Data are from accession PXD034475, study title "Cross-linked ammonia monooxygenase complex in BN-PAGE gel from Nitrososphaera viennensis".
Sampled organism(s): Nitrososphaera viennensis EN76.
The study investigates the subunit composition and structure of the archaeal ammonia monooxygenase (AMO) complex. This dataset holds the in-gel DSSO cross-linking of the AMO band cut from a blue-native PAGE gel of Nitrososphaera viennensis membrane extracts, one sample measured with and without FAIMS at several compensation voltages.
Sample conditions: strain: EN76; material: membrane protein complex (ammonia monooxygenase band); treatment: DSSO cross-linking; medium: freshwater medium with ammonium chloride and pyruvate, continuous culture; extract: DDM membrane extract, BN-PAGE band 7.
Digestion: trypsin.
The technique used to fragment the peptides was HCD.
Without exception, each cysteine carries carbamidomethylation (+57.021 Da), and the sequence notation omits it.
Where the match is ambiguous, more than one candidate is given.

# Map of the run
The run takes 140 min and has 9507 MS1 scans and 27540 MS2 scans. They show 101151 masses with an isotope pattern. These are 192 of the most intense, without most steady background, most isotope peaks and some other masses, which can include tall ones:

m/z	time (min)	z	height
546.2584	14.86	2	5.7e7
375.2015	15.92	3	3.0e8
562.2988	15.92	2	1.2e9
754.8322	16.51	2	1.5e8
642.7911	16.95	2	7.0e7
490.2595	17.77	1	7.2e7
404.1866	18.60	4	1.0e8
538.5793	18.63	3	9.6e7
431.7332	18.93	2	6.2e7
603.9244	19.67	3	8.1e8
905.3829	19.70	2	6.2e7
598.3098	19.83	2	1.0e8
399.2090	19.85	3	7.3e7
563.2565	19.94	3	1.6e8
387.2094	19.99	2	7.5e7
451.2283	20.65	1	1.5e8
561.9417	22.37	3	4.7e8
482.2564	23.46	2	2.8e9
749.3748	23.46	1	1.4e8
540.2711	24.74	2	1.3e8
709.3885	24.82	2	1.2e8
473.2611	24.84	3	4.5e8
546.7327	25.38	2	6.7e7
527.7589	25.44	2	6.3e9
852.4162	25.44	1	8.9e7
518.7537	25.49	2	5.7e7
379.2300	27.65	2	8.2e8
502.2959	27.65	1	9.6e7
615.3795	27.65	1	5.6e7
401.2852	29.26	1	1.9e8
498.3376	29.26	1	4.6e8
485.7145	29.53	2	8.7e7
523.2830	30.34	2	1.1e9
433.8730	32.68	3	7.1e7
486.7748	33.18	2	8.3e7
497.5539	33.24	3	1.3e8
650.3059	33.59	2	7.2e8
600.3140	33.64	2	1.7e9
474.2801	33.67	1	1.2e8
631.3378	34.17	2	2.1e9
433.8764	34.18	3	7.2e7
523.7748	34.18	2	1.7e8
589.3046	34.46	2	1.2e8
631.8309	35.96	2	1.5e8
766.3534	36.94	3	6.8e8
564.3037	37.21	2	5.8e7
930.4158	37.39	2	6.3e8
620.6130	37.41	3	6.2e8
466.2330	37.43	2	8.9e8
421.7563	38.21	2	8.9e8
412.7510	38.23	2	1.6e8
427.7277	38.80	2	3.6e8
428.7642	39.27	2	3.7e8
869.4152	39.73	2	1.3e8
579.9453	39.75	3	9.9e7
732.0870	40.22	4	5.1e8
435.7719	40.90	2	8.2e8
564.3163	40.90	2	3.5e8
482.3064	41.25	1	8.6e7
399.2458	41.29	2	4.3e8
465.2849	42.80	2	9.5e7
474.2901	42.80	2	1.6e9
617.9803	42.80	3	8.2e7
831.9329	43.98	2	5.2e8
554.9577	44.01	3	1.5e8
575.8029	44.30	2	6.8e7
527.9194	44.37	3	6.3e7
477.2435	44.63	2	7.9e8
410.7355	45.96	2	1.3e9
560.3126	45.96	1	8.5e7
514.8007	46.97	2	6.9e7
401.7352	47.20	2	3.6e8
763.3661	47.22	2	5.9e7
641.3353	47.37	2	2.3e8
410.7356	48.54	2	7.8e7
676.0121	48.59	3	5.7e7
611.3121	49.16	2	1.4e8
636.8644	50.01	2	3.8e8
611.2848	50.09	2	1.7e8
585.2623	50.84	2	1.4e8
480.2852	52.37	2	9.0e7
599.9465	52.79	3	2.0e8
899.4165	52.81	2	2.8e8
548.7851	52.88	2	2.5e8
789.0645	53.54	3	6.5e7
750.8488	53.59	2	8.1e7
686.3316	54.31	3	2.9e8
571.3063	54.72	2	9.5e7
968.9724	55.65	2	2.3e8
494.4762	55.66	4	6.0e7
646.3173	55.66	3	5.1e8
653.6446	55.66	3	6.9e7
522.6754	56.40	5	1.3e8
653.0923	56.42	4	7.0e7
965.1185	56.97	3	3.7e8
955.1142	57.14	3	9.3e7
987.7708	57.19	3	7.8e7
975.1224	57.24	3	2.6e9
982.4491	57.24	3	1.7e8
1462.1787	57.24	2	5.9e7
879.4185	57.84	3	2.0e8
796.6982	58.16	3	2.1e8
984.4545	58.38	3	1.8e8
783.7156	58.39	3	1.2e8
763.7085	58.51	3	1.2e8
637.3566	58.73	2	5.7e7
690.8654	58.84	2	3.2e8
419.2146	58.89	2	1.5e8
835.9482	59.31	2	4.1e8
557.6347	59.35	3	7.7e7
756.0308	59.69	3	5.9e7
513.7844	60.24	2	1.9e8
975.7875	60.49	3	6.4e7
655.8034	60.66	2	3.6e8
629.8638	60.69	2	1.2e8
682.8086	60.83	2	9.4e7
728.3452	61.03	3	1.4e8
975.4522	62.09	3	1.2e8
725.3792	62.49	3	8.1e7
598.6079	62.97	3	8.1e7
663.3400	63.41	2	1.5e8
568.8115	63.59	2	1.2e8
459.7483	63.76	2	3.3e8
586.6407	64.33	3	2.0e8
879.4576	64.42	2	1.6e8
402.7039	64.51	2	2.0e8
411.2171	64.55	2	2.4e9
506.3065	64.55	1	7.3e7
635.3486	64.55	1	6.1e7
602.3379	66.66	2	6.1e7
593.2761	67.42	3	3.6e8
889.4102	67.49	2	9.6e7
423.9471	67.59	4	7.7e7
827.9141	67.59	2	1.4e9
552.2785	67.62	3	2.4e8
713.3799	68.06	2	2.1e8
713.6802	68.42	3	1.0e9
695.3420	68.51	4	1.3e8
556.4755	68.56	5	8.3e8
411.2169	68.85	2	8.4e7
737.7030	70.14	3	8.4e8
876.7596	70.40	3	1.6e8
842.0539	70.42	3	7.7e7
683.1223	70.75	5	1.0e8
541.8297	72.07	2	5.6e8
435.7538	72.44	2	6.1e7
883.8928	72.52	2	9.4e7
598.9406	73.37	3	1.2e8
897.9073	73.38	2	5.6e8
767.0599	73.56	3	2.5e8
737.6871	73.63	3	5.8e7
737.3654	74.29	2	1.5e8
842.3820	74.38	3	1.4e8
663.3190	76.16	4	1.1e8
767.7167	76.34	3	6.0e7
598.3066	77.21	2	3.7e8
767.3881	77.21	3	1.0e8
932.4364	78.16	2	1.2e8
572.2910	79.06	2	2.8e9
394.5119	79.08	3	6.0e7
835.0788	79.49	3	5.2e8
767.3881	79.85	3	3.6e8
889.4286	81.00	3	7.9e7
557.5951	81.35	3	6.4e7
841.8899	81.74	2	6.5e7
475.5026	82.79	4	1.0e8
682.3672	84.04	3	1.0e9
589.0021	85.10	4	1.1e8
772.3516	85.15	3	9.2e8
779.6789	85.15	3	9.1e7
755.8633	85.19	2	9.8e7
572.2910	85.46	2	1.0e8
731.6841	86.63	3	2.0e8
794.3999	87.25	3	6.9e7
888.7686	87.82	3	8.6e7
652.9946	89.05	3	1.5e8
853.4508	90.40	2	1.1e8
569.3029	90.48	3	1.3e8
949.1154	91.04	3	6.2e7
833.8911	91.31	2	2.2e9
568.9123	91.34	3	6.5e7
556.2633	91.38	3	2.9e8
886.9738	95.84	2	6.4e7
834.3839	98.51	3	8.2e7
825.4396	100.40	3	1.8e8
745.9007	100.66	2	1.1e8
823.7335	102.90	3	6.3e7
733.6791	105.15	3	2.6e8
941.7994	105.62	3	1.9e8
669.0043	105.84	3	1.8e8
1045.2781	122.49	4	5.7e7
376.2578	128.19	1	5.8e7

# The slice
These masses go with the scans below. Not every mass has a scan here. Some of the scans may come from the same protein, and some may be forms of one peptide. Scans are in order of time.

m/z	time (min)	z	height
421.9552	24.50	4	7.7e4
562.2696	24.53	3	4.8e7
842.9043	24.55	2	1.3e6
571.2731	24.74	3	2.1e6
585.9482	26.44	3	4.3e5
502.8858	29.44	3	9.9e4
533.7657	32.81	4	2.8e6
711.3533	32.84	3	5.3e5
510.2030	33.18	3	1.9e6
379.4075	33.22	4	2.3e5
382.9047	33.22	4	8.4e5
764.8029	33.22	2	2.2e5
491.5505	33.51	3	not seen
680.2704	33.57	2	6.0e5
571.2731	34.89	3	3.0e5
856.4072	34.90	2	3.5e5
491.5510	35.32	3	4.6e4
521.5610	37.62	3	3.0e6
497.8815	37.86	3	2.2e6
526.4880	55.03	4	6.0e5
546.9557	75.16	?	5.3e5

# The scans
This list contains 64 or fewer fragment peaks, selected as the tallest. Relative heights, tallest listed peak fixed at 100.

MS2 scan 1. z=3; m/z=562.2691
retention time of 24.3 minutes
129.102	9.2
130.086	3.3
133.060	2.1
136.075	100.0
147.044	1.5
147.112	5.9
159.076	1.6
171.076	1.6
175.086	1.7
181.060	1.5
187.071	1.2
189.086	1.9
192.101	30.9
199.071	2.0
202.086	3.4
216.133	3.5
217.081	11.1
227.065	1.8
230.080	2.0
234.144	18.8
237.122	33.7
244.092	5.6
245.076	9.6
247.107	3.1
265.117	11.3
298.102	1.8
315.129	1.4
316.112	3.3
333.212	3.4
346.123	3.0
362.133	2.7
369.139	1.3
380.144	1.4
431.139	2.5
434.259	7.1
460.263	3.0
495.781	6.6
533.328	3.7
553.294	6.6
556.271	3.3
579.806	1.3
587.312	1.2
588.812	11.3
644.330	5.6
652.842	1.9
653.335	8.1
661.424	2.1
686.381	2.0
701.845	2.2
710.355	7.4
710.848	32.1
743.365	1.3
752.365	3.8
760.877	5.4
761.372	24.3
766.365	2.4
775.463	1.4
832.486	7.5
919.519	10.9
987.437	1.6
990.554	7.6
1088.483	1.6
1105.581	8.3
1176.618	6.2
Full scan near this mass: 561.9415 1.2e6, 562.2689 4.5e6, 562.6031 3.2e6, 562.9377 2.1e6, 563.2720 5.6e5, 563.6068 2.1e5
Possible sequences:
* YTDQ(+0.98)ADASGNKVTVSK (confident)
Protein: Uncharacterized protein (NVIE_016740, A0A060HS03)
Assigned peaks: 129.102: y1-18; 130.086: y1-17; 136.075: immonium Y; 147.112: y1; 159.076: internal AS; 187.071: internal AD; 189.086: internal TD-28; 199.071: internal TD-18; 216.133: y2-18; 217.081: internal TD; 234.144: y2; 237.122: a2; 245.076: internal DQ(+0.98); 247.107: b2-18; 265.117: b2; 316.112: internal DQ(+0.98)A; 333.212: y3; 346.123: internal TDQ(+0.98); 362.133: b3-18; 380.144: b3; 431.139: internal DQ(+0.98)AD; 434.259: y4; 460.263: y9^2; 495.781: y10^2; 533.328: y5; 553.294: y11^2; 556.271: precursor-18^3; 579.806: y12-18^2; 588.812: y12^2; 644.330: y13-18^2; 653.335: y13^2; 661.424: y6; 701.845: y14-18^2; 710.848: y14^2; 752.365: y15-18^2; 761.372: y15^2; 775.463: y7; 832.486: y8; 919.519: y9; 990.554: y10; 1105.581: y11; 1176.618: y12

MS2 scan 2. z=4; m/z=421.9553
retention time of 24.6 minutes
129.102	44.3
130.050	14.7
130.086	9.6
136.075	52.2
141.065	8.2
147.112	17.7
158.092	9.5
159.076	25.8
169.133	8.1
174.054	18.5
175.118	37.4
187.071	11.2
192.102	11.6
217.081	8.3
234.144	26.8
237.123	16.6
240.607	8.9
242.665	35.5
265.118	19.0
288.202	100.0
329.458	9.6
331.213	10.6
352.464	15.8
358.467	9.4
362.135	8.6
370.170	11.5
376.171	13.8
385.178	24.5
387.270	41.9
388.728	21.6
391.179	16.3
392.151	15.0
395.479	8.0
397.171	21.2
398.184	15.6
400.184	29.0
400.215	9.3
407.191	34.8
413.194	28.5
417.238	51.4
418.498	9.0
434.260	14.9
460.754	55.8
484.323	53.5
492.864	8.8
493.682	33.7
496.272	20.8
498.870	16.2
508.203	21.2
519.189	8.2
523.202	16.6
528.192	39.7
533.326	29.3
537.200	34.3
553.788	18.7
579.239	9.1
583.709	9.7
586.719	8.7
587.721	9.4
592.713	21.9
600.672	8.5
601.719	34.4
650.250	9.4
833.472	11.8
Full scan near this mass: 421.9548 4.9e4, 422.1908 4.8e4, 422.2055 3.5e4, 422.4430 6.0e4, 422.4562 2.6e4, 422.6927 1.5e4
Same neutral mass as scan 1, in a different charge state and at about the same time. A modification may sit on another residue here, which would move the fragments between the two sites. Shared peaks include scan 1's b2, y1, y2, y4 and y5.
Possible sequences:
* YTDQADASGN(+0.98)KVTVSK (confident)
Protein: Uncharacterized protein (NVIE_016740, A0A060HS03)
Assigned peaks: 129.102: y1-18; 130.086: y1-17; 136.075: immonium Y; 147.112: y1; 234.144: y2; 237.123: a2; 265.118: b2; 331.213: y6^2; 362.135: b3-18; 388.728: y7^2; 400.215: internal GN(+0.98)KV; 417.238: y8^2; 434.260: y4; 460.754: y9^2; 496.272: y10^2; 508.203: b4; 533.326: y5; 553.788: y11^2; 579.239: b5; 833.472: y8

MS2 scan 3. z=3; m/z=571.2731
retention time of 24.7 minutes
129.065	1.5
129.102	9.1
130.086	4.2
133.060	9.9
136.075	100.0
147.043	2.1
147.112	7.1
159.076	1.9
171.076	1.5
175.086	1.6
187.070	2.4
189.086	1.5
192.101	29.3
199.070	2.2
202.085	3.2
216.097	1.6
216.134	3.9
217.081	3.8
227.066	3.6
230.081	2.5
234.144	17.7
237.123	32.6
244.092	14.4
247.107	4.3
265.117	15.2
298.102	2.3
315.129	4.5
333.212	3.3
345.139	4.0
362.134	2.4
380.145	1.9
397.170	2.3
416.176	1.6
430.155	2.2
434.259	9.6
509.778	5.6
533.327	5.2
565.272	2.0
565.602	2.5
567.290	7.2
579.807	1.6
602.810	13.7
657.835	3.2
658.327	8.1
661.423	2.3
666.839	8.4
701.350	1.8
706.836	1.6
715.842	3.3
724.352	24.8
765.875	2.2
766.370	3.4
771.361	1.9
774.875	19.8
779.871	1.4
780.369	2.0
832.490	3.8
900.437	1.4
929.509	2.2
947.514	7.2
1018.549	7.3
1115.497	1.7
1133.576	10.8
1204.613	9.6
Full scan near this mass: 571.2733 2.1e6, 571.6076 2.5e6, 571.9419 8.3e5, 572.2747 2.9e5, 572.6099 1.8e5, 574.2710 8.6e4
Compared with scan 2, the neutral mass is about 27.01 Da heavier. The peaks in common include scan 2's b2, y1, y2, y4 and y5. Shifted by that mass, divided by the ion's charge: that scan's y10^2 to 509.778, y11^2 to 567.290.
Possible sequences:
* YTDQADAS(+27.99)GNKVTVSK (probable)
Protein: Uncharacterized protein (NVIE_016740, A0A060HS03)
Assigned peaks: 129.102: y1-18; 130.086: y1-17; 136.075: immonium Y; 147.112: y1; 159.076: internal AD-28; 187.070: internal AD; 189.086: internal TD-28; 199.070: internal TD-18; 216.097: internal DQ-28; 216.134: y2-18; 217.081: internal TD; 234.144: y2; 237.123: a2; 244.092: internal DQ; 247.107: b2-18; 265.117: b2; 315.129: internal DQA; 333.212: y3; 345.139: internal TDQ; 362.134: b3-18; 380.145: b3; 416.176: internal TDQA; 430.155: internal DQAD; 434.259: y4; 509.778: y10^2; 533.327: y5; 565.272: precursor-18^3; 565.602: precursor-17^3; 567.290: y11^2; 602.810: y12^2; 657.835: y13-18^2; 658.327: y13-17^2; 661.423: y6; 666.839: y13^2; 715.842: y14-17^2; 724.352: y14^2; 765.875: y15-18^2; 766.370: y15-17^2; 774.875: y15^2; 832.490: y8; 929.509: y9-18; 947.514: y9; 1018.549: y10; 1133.576: y11; 1204.613: y12

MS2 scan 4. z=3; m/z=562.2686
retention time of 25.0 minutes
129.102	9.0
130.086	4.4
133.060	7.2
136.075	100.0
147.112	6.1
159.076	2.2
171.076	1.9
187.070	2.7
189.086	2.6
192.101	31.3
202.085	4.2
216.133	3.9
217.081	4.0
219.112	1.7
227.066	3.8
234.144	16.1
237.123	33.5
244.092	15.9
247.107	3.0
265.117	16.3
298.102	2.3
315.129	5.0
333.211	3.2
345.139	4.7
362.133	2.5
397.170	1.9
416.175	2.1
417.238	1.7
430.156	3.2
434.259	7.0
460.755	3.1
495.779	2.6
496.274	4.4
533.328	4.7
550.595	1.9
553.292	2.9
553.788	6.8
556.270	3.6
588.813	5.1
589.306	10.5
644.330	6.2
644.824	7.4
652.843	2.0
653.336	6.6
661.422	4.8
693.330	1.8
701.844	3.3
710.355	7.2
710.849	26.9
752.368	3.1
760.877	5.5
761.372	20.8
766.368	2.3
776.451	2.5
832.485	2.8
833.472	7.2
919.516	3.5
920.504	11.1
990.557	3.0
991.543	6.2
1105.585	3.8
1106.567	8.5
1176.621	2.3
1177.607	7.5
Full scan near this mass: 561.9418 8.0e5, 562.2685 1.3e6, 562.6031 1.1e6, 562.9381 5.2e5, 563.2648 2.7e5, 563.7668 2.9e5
The same precursor as scan 1. A modification may sit on another residue here, which would move the fragments between the two sites. The peaks in common include that scan's y2, y3, y4, y5, y6, y13^2, y14^2 and y15^2.
Possible sequences:
* YTDQADASGN(+0.98)KVTVSK (confident)
Protein: Uncharacterized protein (NVIE_016740, A0A060HS03)
Assigned peaks: 129.102: y1-18; 130.086: y1-17; 136.075: immonium Y; 147.112: y1; 159.076: internal AS; 187.070: internal AD; 189.086: internal TD-28; 216.133: y2-18; 217.081: internal TD; 234.144: y2; 237.123: a2; 244.092: internal DQ; 247.107: b2-18; 265.117: b2; 315.129: internal DQA; 333.211: y3; 345.139: internal TDQ; 362.133: b3-18; 416.175: internal TDQA; 417.238: y8^2; 430.156: internal DQAD; 434.259: y4; 460.755: y9^2; 496.274: y10^2; 533.328: y5; 553.788: y11^2; 556.270: precursor-18^3; 589.306: y12^2; 644.330: y13-18^2; 644.824: y13-17^2; 653.336: y13^2; 661.422: y6; 701.844: y14-18^2; 710.849: y14^2; 752.368: y15-18^2; 761.372: y15^2; 776.451: y7; 833.472: y8; 920.504: y9; 991.543: y10; 1106.567: y11; 1177.607: y12

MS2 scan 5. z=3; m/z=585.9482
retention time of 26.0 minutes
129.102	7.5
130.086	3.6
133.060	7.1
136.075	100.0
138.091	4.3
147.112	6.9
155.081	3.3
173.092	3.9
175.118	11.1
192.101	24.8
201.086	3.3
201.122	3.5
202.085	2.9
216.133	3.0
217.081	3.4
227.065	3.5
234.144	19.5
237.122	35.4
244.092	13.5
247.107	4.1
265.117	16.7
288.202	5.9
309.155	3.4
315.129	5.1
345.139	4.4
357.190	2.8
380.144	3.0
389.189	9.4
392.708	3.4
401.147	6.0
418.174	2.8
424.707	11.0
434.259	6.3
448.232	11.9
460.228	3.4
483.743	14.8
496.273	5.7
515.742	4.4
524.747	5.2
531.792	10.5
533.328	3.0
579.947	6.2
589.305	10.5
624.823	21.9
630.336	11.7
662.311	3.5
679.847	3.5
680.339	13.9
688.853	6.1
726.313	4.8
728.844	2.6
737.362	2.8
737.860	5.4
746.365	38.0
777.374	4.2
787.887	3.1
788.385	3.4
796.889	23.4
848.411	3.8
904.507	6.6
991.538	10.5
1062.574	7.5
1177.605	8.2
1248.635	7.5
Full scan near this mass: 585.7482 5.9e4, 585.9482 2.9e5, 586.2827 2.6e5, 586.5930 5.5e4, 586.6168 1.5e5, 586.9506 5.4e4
Possible sequences: no reliable match

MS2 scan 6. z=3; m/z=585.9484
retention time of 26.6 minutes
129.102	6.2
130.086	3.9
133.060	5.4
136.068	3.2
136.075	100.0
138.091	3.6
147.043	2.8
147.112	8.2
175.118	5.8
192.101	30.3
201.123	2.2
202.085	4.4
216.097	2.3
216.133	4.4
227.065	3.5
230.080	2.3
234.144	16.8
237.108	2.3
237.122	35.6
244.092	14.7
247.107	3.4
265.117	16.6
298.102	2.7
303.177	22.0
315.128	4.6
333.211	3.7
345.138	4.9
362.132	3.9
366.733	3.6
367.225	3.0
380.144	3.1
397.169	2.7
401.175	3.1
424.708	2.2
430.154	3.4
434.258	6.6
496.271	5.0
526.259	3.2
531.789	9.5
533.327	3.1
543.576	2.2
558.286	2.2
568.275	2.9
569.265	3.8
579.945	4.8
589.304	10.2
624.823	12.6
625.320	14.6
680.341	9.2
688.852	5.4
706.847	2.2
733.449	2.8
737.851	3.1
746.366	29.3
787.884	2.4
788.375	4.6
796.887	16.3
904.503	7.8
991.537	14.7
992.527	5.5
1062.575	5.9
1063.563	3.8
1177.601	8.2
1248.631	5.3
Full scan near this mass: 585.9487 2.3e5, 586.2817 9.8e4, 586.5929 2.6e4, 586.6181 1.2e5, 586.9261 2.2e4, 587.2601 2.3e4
Possible sequences: no peptide assigned

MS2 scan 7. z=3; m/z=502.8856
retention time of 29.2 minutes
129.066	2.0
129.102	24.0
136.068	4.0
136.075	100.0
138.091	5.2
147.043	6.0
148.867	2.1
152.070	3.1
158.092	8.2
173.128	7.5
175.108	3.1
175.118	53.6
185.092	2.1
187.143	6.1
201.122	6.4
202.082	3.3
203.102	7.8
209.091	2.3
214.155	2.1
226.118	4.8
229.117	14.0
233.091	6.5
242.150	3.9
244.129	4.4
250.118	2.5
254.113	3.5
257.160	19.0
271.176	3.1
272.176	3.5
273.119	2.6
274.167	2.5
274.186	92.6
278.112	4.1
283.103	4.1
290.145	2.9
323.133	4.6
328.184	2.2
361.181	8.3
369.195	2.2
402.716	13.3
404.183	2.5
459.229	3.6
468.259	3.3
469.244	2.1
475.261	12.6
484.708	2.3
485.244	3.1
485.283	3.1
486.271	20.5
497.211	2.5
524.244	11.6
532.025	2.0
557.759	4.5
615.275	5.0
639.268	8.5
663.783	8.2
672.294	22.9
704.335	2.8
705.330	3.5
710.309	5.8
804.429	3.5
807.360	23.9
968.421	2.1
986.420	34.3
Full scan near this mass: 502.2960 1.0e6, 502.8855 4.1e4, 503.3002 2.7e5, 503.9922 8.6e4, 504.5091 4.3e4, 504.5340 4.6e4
Possible sequences: none found

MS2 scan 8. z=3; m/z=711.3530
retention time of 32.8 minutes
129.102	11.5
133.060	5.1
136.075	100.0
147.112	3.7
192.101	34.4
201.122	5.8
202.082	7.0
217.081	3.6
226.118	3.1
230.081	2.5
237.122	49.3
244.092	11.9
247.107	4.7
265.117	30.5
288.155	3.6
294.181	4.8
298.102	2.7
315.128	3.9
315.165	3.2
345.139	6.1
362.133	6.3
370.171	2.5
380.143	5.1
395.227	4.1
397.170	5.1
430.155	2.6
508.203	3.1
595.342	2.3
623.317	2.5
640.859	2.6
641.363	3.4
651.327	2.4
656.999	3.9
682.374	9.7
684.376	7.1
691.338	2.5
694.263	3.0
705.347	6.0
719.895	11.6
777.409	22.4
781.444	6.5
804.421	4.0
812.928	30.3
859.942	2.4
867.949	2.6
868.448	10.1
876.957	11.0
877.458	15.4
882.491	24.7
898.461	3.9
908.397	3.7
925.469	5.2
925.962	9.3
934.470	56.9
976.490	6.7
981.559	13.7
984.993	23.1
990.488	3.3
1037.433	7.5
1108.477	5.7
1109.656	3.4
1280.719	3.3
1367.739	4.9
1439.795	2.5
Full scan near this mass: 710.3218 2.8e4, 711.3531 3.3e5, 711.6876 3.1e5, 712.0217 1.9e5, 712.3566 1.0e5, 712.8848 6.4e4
Against scan 3, this peptide measures about 420.24 Da heavier. The peaks in common include that scan's b2, b3 and y1. Shifted by that mass, divided by the ion's charge: that scan's y9 to 1367.739 (y12 here), y10^2 to 719.895 (y13^2 here), y11^2 to 777.409 (y14^2 here), y12^2 to 812.928 (y15^2 here), y13^2 to 876.957 (y16^2 here).
Possible sequences:
* YTDQADASGNKVTVSK(+72.02)TFK (likely)
Protein: Uncharacterized protein (NVIE_016740, A0A060HS03), if the peptide is right
Assigned peaks: 129.102: y1-18; 136.075: immonium Y; 147.112: y1; 201.122: internal VT; 217.081: internal TD; 237.122: a2; 244.092: internal DQ; 247.107: b2-18; 265.117: b2; 288.155: internal SK(+72.02); 294.181: y2; 315.128: internal DQA; 345.139: internal TDQ; 362.133: b3-18; 380.143: b3; 395.227: y3; 430.155: internal DQAD; 508.203: b4; 595.342: y4; 623.317: y17^3; 640.859: y11^2; 641.363: y11^2 iso1; 656.999: y18^3; 682.374: y5; 684.376: y12^2; 694.263: b6; 705.347: precursor-18^3; 719.895: y13^2; 777.409: y14^2; 781.444: y6; 804.421: y15-17^2; 812.928: y15^2; 867.949: y16-18^2; 868.448: y16-17^2; 876.957: y16^2; 877.458: y16^2 iso1; 882.491: y7; 925.469: y17-18^2; 925.962: y17-17^2; 934.470: y17^2; 981.559: y8; 984.993: y18^2; 1109.656: y9; 1280.719: y11; 1367.739: y12

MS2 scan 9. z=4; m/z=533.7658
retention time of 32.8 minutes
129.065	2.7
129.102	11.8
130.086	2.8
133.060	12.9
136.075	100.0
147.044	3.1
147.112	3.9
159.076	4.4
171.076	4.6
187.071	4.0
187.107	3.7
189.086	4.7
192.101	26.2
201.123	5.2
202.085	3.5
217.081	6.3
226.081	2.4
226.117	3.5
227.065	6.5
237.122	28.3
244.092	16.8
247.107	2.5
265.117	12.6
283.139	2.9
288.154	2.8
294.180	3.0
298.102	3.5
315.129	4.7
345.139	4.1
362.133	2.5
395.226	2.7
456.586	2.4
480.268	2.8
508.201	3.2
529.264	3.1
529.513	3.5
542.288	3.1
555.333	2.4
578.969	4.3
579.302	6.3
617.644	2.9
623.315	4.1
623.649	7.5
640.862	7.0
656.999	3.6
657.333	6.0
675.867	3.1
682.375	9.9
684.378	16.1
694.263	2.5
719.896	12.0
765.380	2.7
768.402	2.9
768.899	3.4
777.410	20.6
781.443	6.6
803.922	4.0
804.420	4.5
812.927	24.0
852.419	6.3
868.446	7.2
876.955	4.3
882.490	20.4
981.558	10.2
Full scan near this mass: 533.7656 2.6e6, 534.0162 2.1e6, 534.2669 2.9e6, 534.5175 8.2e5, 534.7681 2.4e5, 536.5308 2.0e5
Relative to scan 3, this peptide measures about 420.24 Da heavier. The peaks in common include scan 3's b2 and y1. Shifted by that mass, divided by the ion's charge: scan 3's y10^2 to 719.896 (y13^2 here), y11^2 to 777.410 (y14^2 here), y12^2 to 812.927 (y15^2 here), y13^2 to 876.955 (y16^2 here).
Possible sequences:
* YTDQADASGNKVTVSK(+72.02)TFK (likely)
Protein: Uncharacterized protein (NVIE_016740, A0A060HS03), if the peptide is right
Assigned peaks: 129.102: y1-18; 130.086: y1-17; 136.075: immonium Y; 147.112: y1; 159.076: internal AS; 187.071: internal AD; 187.107: internal VS; 189.086: internal TD-28; 201.123: internal VT; 217.081: internal TD; 237.122: a2; 244.092: internal DQ; 247.107: b2-18; 265.117: b2; 288.154: internal SK(+72.02); 294.180: y2; 315.129: internal DQA; 345.139: internal TDQ; 362.133: b3-18; 395.226: y3; 456.586: y12^3; 480.268: y13^3; 508.201: b4; 529.264: precursor-18^4; 529.513: precursor-17^4; 542.288: y15^3; 555.333: y9^2; 623.315: y17^3; 623.649: y17^3 iso1; 640.862: y11^2; 656.999: y18^3; 657.333: y18^3 iso1; 675.867: y12-17^2; 682.375: y5; 684.378: y12^2; 694.263: b6; 719.896: y13^2; 768.402: y14-18^2; 768.899: y14-17^2; 777.410: y14^2; 781.443: y6; 803.922: y15-18^2; 804.420: y15-17^2; 812.927: y15^2; 868.446: y16-17^2; 876.955: y16^2; 882.490: y7; 981.558: y8

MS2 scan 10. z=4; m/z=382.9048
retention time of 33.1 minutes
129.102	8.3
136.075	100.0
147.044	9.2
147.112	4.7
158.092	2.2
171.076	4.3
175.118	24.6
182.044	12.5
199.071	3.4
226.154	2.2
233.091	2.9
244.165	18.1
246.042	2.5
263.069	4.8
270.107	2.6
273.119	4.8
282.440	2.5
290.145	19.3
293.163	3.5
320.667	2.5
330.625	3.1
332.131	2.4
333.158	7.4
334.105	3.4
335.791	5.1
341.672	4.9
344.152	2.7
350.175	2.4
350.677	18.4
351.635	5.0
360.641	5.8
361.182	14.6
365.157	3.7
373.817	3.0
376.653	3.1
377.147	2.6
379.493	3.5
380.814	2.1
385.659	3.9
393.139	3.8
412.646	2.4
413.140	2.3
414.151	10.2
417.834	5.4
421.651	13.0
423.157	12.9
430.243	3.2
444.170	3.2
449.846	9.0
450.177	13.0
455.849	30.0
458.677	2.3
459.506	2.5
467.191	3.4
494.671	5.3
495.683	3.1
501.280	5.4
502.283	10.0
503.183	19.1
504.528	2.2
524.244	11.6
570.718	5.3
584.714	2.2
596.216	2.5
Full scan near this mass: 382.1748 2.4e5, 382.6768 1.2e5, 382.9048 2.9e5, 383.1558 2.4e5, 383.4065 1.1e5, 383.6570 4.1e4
Possible sequences:
* YNDKYPADYADR plus a calcium ion in place of two protons (+37.947 Da), site not determined (probable)
Protein: Uncharacterized protein (NVIE_016740, A0A060HS03)
Assigned peaks: 136.075: immonium Y; 158.092: y1-17; 175.118: y1; 273.119: y2-17; 290.145: y2; 344.152: y3-17; 361.182: y3; 379.493: y9^3; 393.139: b3; 414.151: y7-18^2; 417.834: y10^3; 423.157: y7^2; 455.849: y11^3; 494.671: b8-17^2; 495.683: y8-18^2; 503.183: b8^2; 524.244: y4; 584.714: b9^2

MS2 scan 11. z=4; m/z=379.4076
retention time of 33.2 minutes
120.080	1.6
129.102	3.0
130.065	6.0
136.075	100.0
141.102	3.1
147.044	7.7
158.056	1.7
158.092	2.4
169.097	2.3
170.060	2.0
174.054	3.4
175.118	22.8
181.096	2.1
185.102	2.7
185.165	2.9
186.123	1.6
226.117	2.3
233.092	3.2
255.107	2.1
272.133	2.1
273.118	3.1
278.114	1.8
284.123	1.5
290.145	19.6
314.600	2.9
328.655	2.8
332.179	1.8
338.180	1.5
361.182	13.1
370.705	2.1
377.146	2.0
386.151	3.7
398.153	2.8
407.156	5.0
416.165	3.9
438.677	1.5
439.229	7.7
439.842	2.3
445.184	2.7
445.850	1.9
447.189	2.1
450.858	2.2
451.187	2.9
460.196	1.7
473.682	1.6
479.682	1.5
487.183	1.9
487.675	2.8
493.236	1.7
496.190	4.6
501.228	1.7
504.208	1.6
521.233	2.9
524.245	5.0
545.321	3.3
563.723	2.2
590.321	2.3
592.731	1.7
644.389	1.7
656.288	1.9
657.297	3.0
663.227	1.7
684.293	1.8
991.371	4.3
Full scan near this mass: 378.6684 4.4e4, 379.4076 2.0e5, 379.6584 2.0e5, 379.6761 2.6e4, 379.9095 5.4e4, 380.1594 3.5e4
Against scan 10, this peptide measures about 13.99 Da lighter. Shared peaks include scan 10's y1, y2, y3 and y4. Moved by the same mass, divided by the ion's charge: scan 10's b8^2 to 496.190, y7^2 to 416.165, y11^3 to 451.187.
Possible sequences:
* YNDKYPADYADR with an aluminium ion in place of three protons (+23.958 Da) (unlocalised) (probable)
Protein: Uncharacterized protein (NVIE_016740, A0A060HS03)
Assigned peaks: 136.075: immonium Y; 141.102: internal PA-28; 158.092: y1-17; 169.097: internal PA; 175.118: y1; 181.096: y3^2; 272.133: y2-18; 273.118: y2-17; 278.114: b2; 290.145: y2; 361.182: y3; 407.156: y7-18^2; 416.165: y7^2; 451.187: y11^3; 487.183: b8-18^2; 487.675: b8-17^2; 493.236: a4; 496.190: b8^2; 504.208: b4-17; 521.233: b4; 524.245: y4; 663.227: y5; 684.293: b5; 991.371: b8

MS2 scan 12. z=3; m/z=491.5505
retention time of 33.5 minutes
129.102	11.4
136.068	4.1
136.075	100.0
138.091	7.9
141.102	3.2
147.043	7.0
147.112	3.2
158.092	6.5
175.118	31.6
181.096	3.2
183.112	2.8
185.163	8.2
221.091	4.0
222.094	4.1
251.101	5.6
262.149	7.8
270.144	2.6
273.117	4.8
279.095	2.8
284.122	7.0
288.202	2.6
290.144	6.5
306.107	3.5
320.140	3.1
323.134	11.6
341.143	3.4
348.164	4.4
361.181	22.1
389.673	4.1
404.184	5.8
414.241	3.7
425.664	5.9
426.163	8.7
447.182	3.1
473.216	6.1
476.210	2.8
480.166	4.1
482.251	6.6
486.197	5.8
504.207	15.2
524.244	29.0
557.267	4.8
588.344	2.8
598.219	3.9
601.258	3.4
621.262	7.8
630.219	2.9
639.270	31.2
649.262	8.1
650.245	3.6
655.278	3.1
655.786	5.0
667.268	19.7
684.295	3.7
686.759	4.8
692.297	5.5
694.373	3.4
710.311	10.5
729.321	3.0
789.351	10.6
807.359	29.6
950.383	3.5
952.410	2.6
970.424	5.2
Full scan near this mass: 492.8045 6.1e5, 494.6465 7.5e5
Possible sequences: none found

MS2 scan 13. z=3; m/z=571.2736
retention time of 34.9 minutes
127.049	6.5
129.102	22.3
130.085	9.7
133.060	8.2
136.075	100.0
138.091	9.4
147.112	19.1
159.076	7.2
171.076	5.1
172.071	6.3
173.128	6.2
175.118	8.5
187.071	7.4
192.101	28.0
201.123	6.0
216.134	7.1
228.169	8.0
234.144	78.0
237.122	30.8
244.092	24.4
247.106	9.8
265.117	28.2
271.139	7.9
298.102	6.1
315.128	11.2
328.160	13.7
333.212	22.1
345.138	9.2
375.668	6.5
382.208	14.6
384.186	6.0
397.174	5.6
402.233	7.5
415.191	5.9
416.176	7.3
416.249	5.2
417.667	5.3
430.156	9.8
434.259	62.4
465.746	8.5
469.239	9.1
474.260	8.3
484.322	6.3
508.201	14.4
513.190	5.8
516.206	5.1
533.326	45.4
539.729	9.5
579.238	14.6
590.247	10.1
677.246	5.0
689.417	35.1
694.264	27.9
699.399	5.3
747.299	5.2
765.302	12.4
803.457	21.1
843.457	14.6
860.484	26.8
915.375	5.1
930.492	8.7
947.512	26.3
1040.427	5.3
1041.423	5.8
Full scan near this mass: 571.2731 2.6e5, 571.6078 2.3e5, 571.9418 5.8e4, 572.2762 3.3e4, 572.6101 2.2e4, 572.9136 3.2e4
The same precursor as scan 3, but 10 min later. A modification may sit on another residue here, which would move the fragments between the two sites. The peaks in common include that scan's b2, y1, y2, y3, y4, y5 and y9.
Possible sequences:
* YTDQADASGNK(+27.99)VTVSK (probable)
Protein: Uncharacterized protein (NVIE_016740, A0A060HS03)
Assigned peaks: 129.102: y1-18; 130.085: y1-17; 136.075: immonium Y; 147.112: y1; 159.076: internal AS; 172.071: internal GN; 173.128: internal VT-28; 187.071: internal AD; 201.123: internal VT; 216.134: y2-18; 234.144: y2; 237.122: a2; 244.092: internal DQ; 247.106: b2-18; 265.117: b2; 271.139: internal NK(+27.99); 315.128: internal DQA; 328.160: internal GNK(+27.99); 333.212: y3; 345.138: internal TDQ; 402.233: y7^2; 415.191: internal SGNK(+27.99); 416.176: internal TDQA; 416.249: y4-18; 430.156: internal DQAD; 434.259: y4; 465.746: y9-17^2; 474.260: y9^2; 508.201: b4; 533.326: y5; 579.238: b5; 590.247: b11^2; 689.417: y6; 694.264: b6; 765.302: b7; 803.457: y7; 843.457: y8-17; 860.484: y8; 930.492: y9-17; 947.512: y9

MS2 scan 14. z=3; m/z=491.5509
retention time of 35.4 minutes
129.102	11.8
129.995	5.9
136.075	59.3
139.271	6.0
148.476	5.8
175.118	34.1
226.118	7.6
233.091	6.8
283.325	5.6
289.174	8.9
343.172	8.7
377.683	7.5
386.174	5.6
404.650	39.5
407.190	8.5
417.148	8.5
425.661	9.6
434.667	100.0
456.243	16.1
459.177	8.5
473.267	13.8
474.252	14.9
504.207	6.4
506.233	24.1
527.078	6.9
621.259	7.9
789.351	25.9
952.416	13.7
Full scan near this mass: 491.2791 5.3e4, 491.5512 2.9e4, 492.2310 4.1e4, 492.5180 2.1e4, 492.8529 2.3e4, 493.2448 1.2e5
Possible sequences:
* YNDKYPADYAD(-18.01)R (probable)
Protein: Uncharacterized protein (NVIE_016740, A0A060HS03)
Assigned peaks: 136.075: immonium Y; 175.118: y1; 343.172: y3; 386.174: y7-18^2; 407.190: internal DKY; 504.207: b4-17; 506.233: y4; 621.259: y5; 789.351: y7; 952.416: y8

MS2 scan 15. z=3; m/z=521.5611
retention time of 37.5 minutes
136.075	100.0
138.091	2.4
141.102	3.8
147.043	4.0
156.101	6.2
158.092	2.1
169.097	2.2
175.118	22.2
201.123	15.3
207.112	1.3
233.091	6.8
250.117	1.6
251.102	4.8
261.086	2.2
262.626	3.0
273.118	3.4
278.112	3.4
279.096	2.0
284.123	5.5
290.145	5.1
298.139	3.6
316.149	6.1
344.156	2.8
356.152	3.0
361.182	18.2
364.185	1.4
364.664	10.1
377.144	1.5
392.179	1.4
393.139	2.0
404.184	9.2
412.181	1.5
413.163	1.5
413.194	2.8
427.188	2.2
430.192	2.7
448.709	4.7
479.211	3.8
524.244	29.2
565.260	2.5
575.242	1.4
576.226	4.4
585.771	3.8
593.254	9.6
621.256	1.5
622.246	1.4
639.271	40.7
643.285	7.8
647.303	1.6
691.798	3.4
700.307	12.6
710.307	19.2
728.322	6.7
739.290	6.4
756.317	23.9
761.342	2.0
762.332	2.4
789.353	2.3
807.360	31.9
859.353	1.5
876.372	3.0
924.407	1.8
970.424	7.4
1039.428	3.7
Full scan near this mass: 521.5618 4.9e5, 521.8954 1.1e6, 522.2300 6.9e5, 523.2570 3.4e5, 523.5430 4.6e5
Relative to scan 10, the neutral mass is about 34.07 Da heavier. Shared peaks include that scan's b3, y1, y2, y3 and y4.
Possible sequences:
* YNDK(+72.02)YPADYADR (likely)
Protein: Uncharacterized protein (NVIE_016740, A0A060HS03), if the peptide is right
Assigned peaks: 136.075: immonium Y; 141.102: internal PA-28; 158.092: y1-17; 169.097: internal PA; 175.118: y1; 250.117: a2; 251.102: internal DY-28; 261.086: b2-17; 262.626: y4^2; 273.118: y2-17; 278.112: b2; 279.096: internal DY; 284.123: internal PAD; 290.145: y2; 316.149: internal DK(+72.02); 344.156: y3-17; 361.182: y3; 364.185: internal K(+72.02)Y; 393.139: b3; 404.184: y7^2; 427.188: b6^2; 430.192: internal NDK(+72.02); 479.211: internal DK(+72.02)Y; 524.244: y4; 565.260: a4; 575.242: b4-18; 576.226: b4-17; 585.771: y9^2; 593.254: b4; 621.256: y5-18; 622.246: y5-17; 639.271: y5; 643.285: y10^2; 691.798: y11-17^2; 700.307: y11^2; 710.307: y6; 728.322: a5; 739.290: b5-17; 756.317: b5; 789.353: y7-18; 807.360: y7; 924.407: b7; 970.424: y8; 1039.428: b8

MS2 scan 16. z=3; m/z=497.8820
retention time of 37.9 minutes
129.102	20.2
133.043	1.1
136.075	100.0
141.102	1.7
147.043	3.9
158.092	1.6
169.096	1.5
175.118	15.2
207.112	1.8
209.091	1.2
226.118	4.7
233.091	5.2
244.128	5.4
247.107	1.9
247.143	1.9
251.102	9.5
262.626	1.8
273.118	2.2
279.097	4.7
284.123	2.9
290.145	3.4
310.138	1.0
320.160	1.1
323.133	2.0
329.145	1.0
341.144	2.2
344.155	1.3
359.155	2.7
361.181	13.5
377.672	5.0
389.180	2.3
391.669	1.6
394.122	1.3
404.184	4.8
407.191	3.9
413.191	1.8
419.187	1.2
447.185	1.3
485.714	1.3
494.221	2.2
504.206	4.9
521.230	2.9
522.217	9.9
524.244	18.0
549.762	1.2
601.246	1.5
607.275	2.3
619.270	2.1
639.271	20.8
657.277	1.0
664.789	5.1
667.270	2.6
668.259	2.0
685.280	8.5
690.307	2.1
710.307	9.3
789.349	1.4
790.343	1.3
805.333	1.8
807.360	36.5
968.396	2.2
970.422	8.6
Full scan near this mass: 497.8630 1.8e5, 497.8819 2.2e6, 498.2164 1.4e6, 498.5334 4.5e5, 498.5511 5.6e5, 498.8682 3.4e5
Compared with scan 11, this peptide measures about 22.98 Da lighter. The peaks in common include that scan's y1, y2, y3 and y4. Moved by the same mass: scan 11's b8 to 968.396.
Possible sequences:
* YN(+0.98)DKYPADYADR (confident)
Protein: Uncharacterized protein (NVIE_016740, A0A060HS03)
Assigned peaks: 136.075: immonium Y; 141.102: internal PA-28; 158.092: y1-17; 169.096: internal PA; 175.118: y1; 244.128: internal DK; 251.102: a2; 262.626: y4^2; 273.118: y2-17; 279.097: b2; 284.123: internal PAD; 290.145: y2; 344.155: y3-17; 359.155: internal N(+0.98)DK; 361.181: y3; 391.669: b6^2; 394.122: b3; 404.184: y7^2; 407.191: internal DKY; 447.185: internal YPAD; 485.714: y8^2; 494.221: a4; 504.206: b4-18; 522.217: b4; 524.244: y4; 549.762: y9^2; 607.275: y10^2; 639.271: y5; 664.789: y11^2; 667.270: b5-18; 668.259: b5-17; 685.280: b5; 710.307: y6; 789.349: y7-18; 807.360: y7; 968.396: b8; 970.422: y8

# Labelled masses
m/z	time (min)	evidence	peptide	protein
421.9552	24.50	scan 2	YTDQADASGN(+0.98)KVTVSK	Uncharacterized protein (A0A060HS03)
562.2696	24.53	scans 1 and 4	YTDQADASGN(+0.98)KVTVSK	Uncharacterized protein (A0A060HS03)
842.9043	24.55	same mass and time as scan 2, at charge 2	YTDQADASGN(+0.98)KVTVSK	Uncharacterized protein (A0A060HS03)
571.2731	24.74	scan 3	YTDQADAS(+27.99)GNKVTVSK	Uncharacterized protein (A0A060HS03)
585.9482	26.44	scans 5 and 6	unknown	-
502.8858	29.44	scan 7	unknown	-
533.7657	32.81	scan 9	YTDQADASGNKVTVSK(+72.02)TFK (uncertain)	Uncharacterized protein (A0A060HS03), if the peptide is right
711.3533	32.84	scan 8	YTDQADASGNKVTVSK(+72.02)TFK (uncertain)	Uncharacterized protein (A0A060HS03), if the peptide is right
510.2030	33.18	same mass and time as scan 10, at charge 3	YNDKYPADYADR + a calcium ion in place of two protons (+37.947 Da) (site open)	Uncharacterized protein (A0A060HS03)
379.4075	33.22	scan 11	YNDKYPADYADR with an aluminium ion in place of three protons (+23.958 Da); the site is not settled	Uncharacterized protein (A0A060HS03)
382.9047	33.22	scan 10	YNDKYPADYADR plus a calcium ion in place of two protons (+37.947 Da), site not determined	Uncharacterized protein (A0A060HS03)
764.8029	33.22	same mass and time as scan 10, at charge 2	YNDKYPADYADR, carrying a calcium ion in place of two protons (+37.947 Da) at an undetermined site	Uncharacterized protein (A0A060HS03)
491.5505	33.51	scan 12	unknown	-
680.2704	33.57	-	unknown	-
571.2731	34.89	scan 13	YTDQADASGNK(+27.99)VTVSK	Uncharacterized protein (A0A060HS03)
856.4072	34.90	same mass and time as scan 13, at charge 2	YTDQADASGNK(+27.99)VTVSK	Uncharacterized protein (A0A060HS03)
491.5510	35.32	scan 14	YNDKYPADYAD(-18.01)R	Uncharacterized protein (A0A060HS03)
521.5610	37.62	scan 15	YNDK(+72.02)YPADYADR (uncertain)	Uncharacterized protein (A0A060HS03), if the peptide is right
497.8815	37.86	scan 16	YN(+0.98)DKYPADYADR	Uncharacterized protein (A0A060HS03)
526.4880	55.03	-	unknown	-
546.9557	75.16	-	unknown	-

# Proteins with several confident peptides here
- Scans 1, 2, 3, 4, 10, 11, 13, 14 and 16: 2 peptides of Uncharacterized protein (NVIE_016740, A0A060HS03). These scans cover residues 942-957 and 1054-1065 of its 1202 residues. Scans 8, 9 and 15 may belong here too.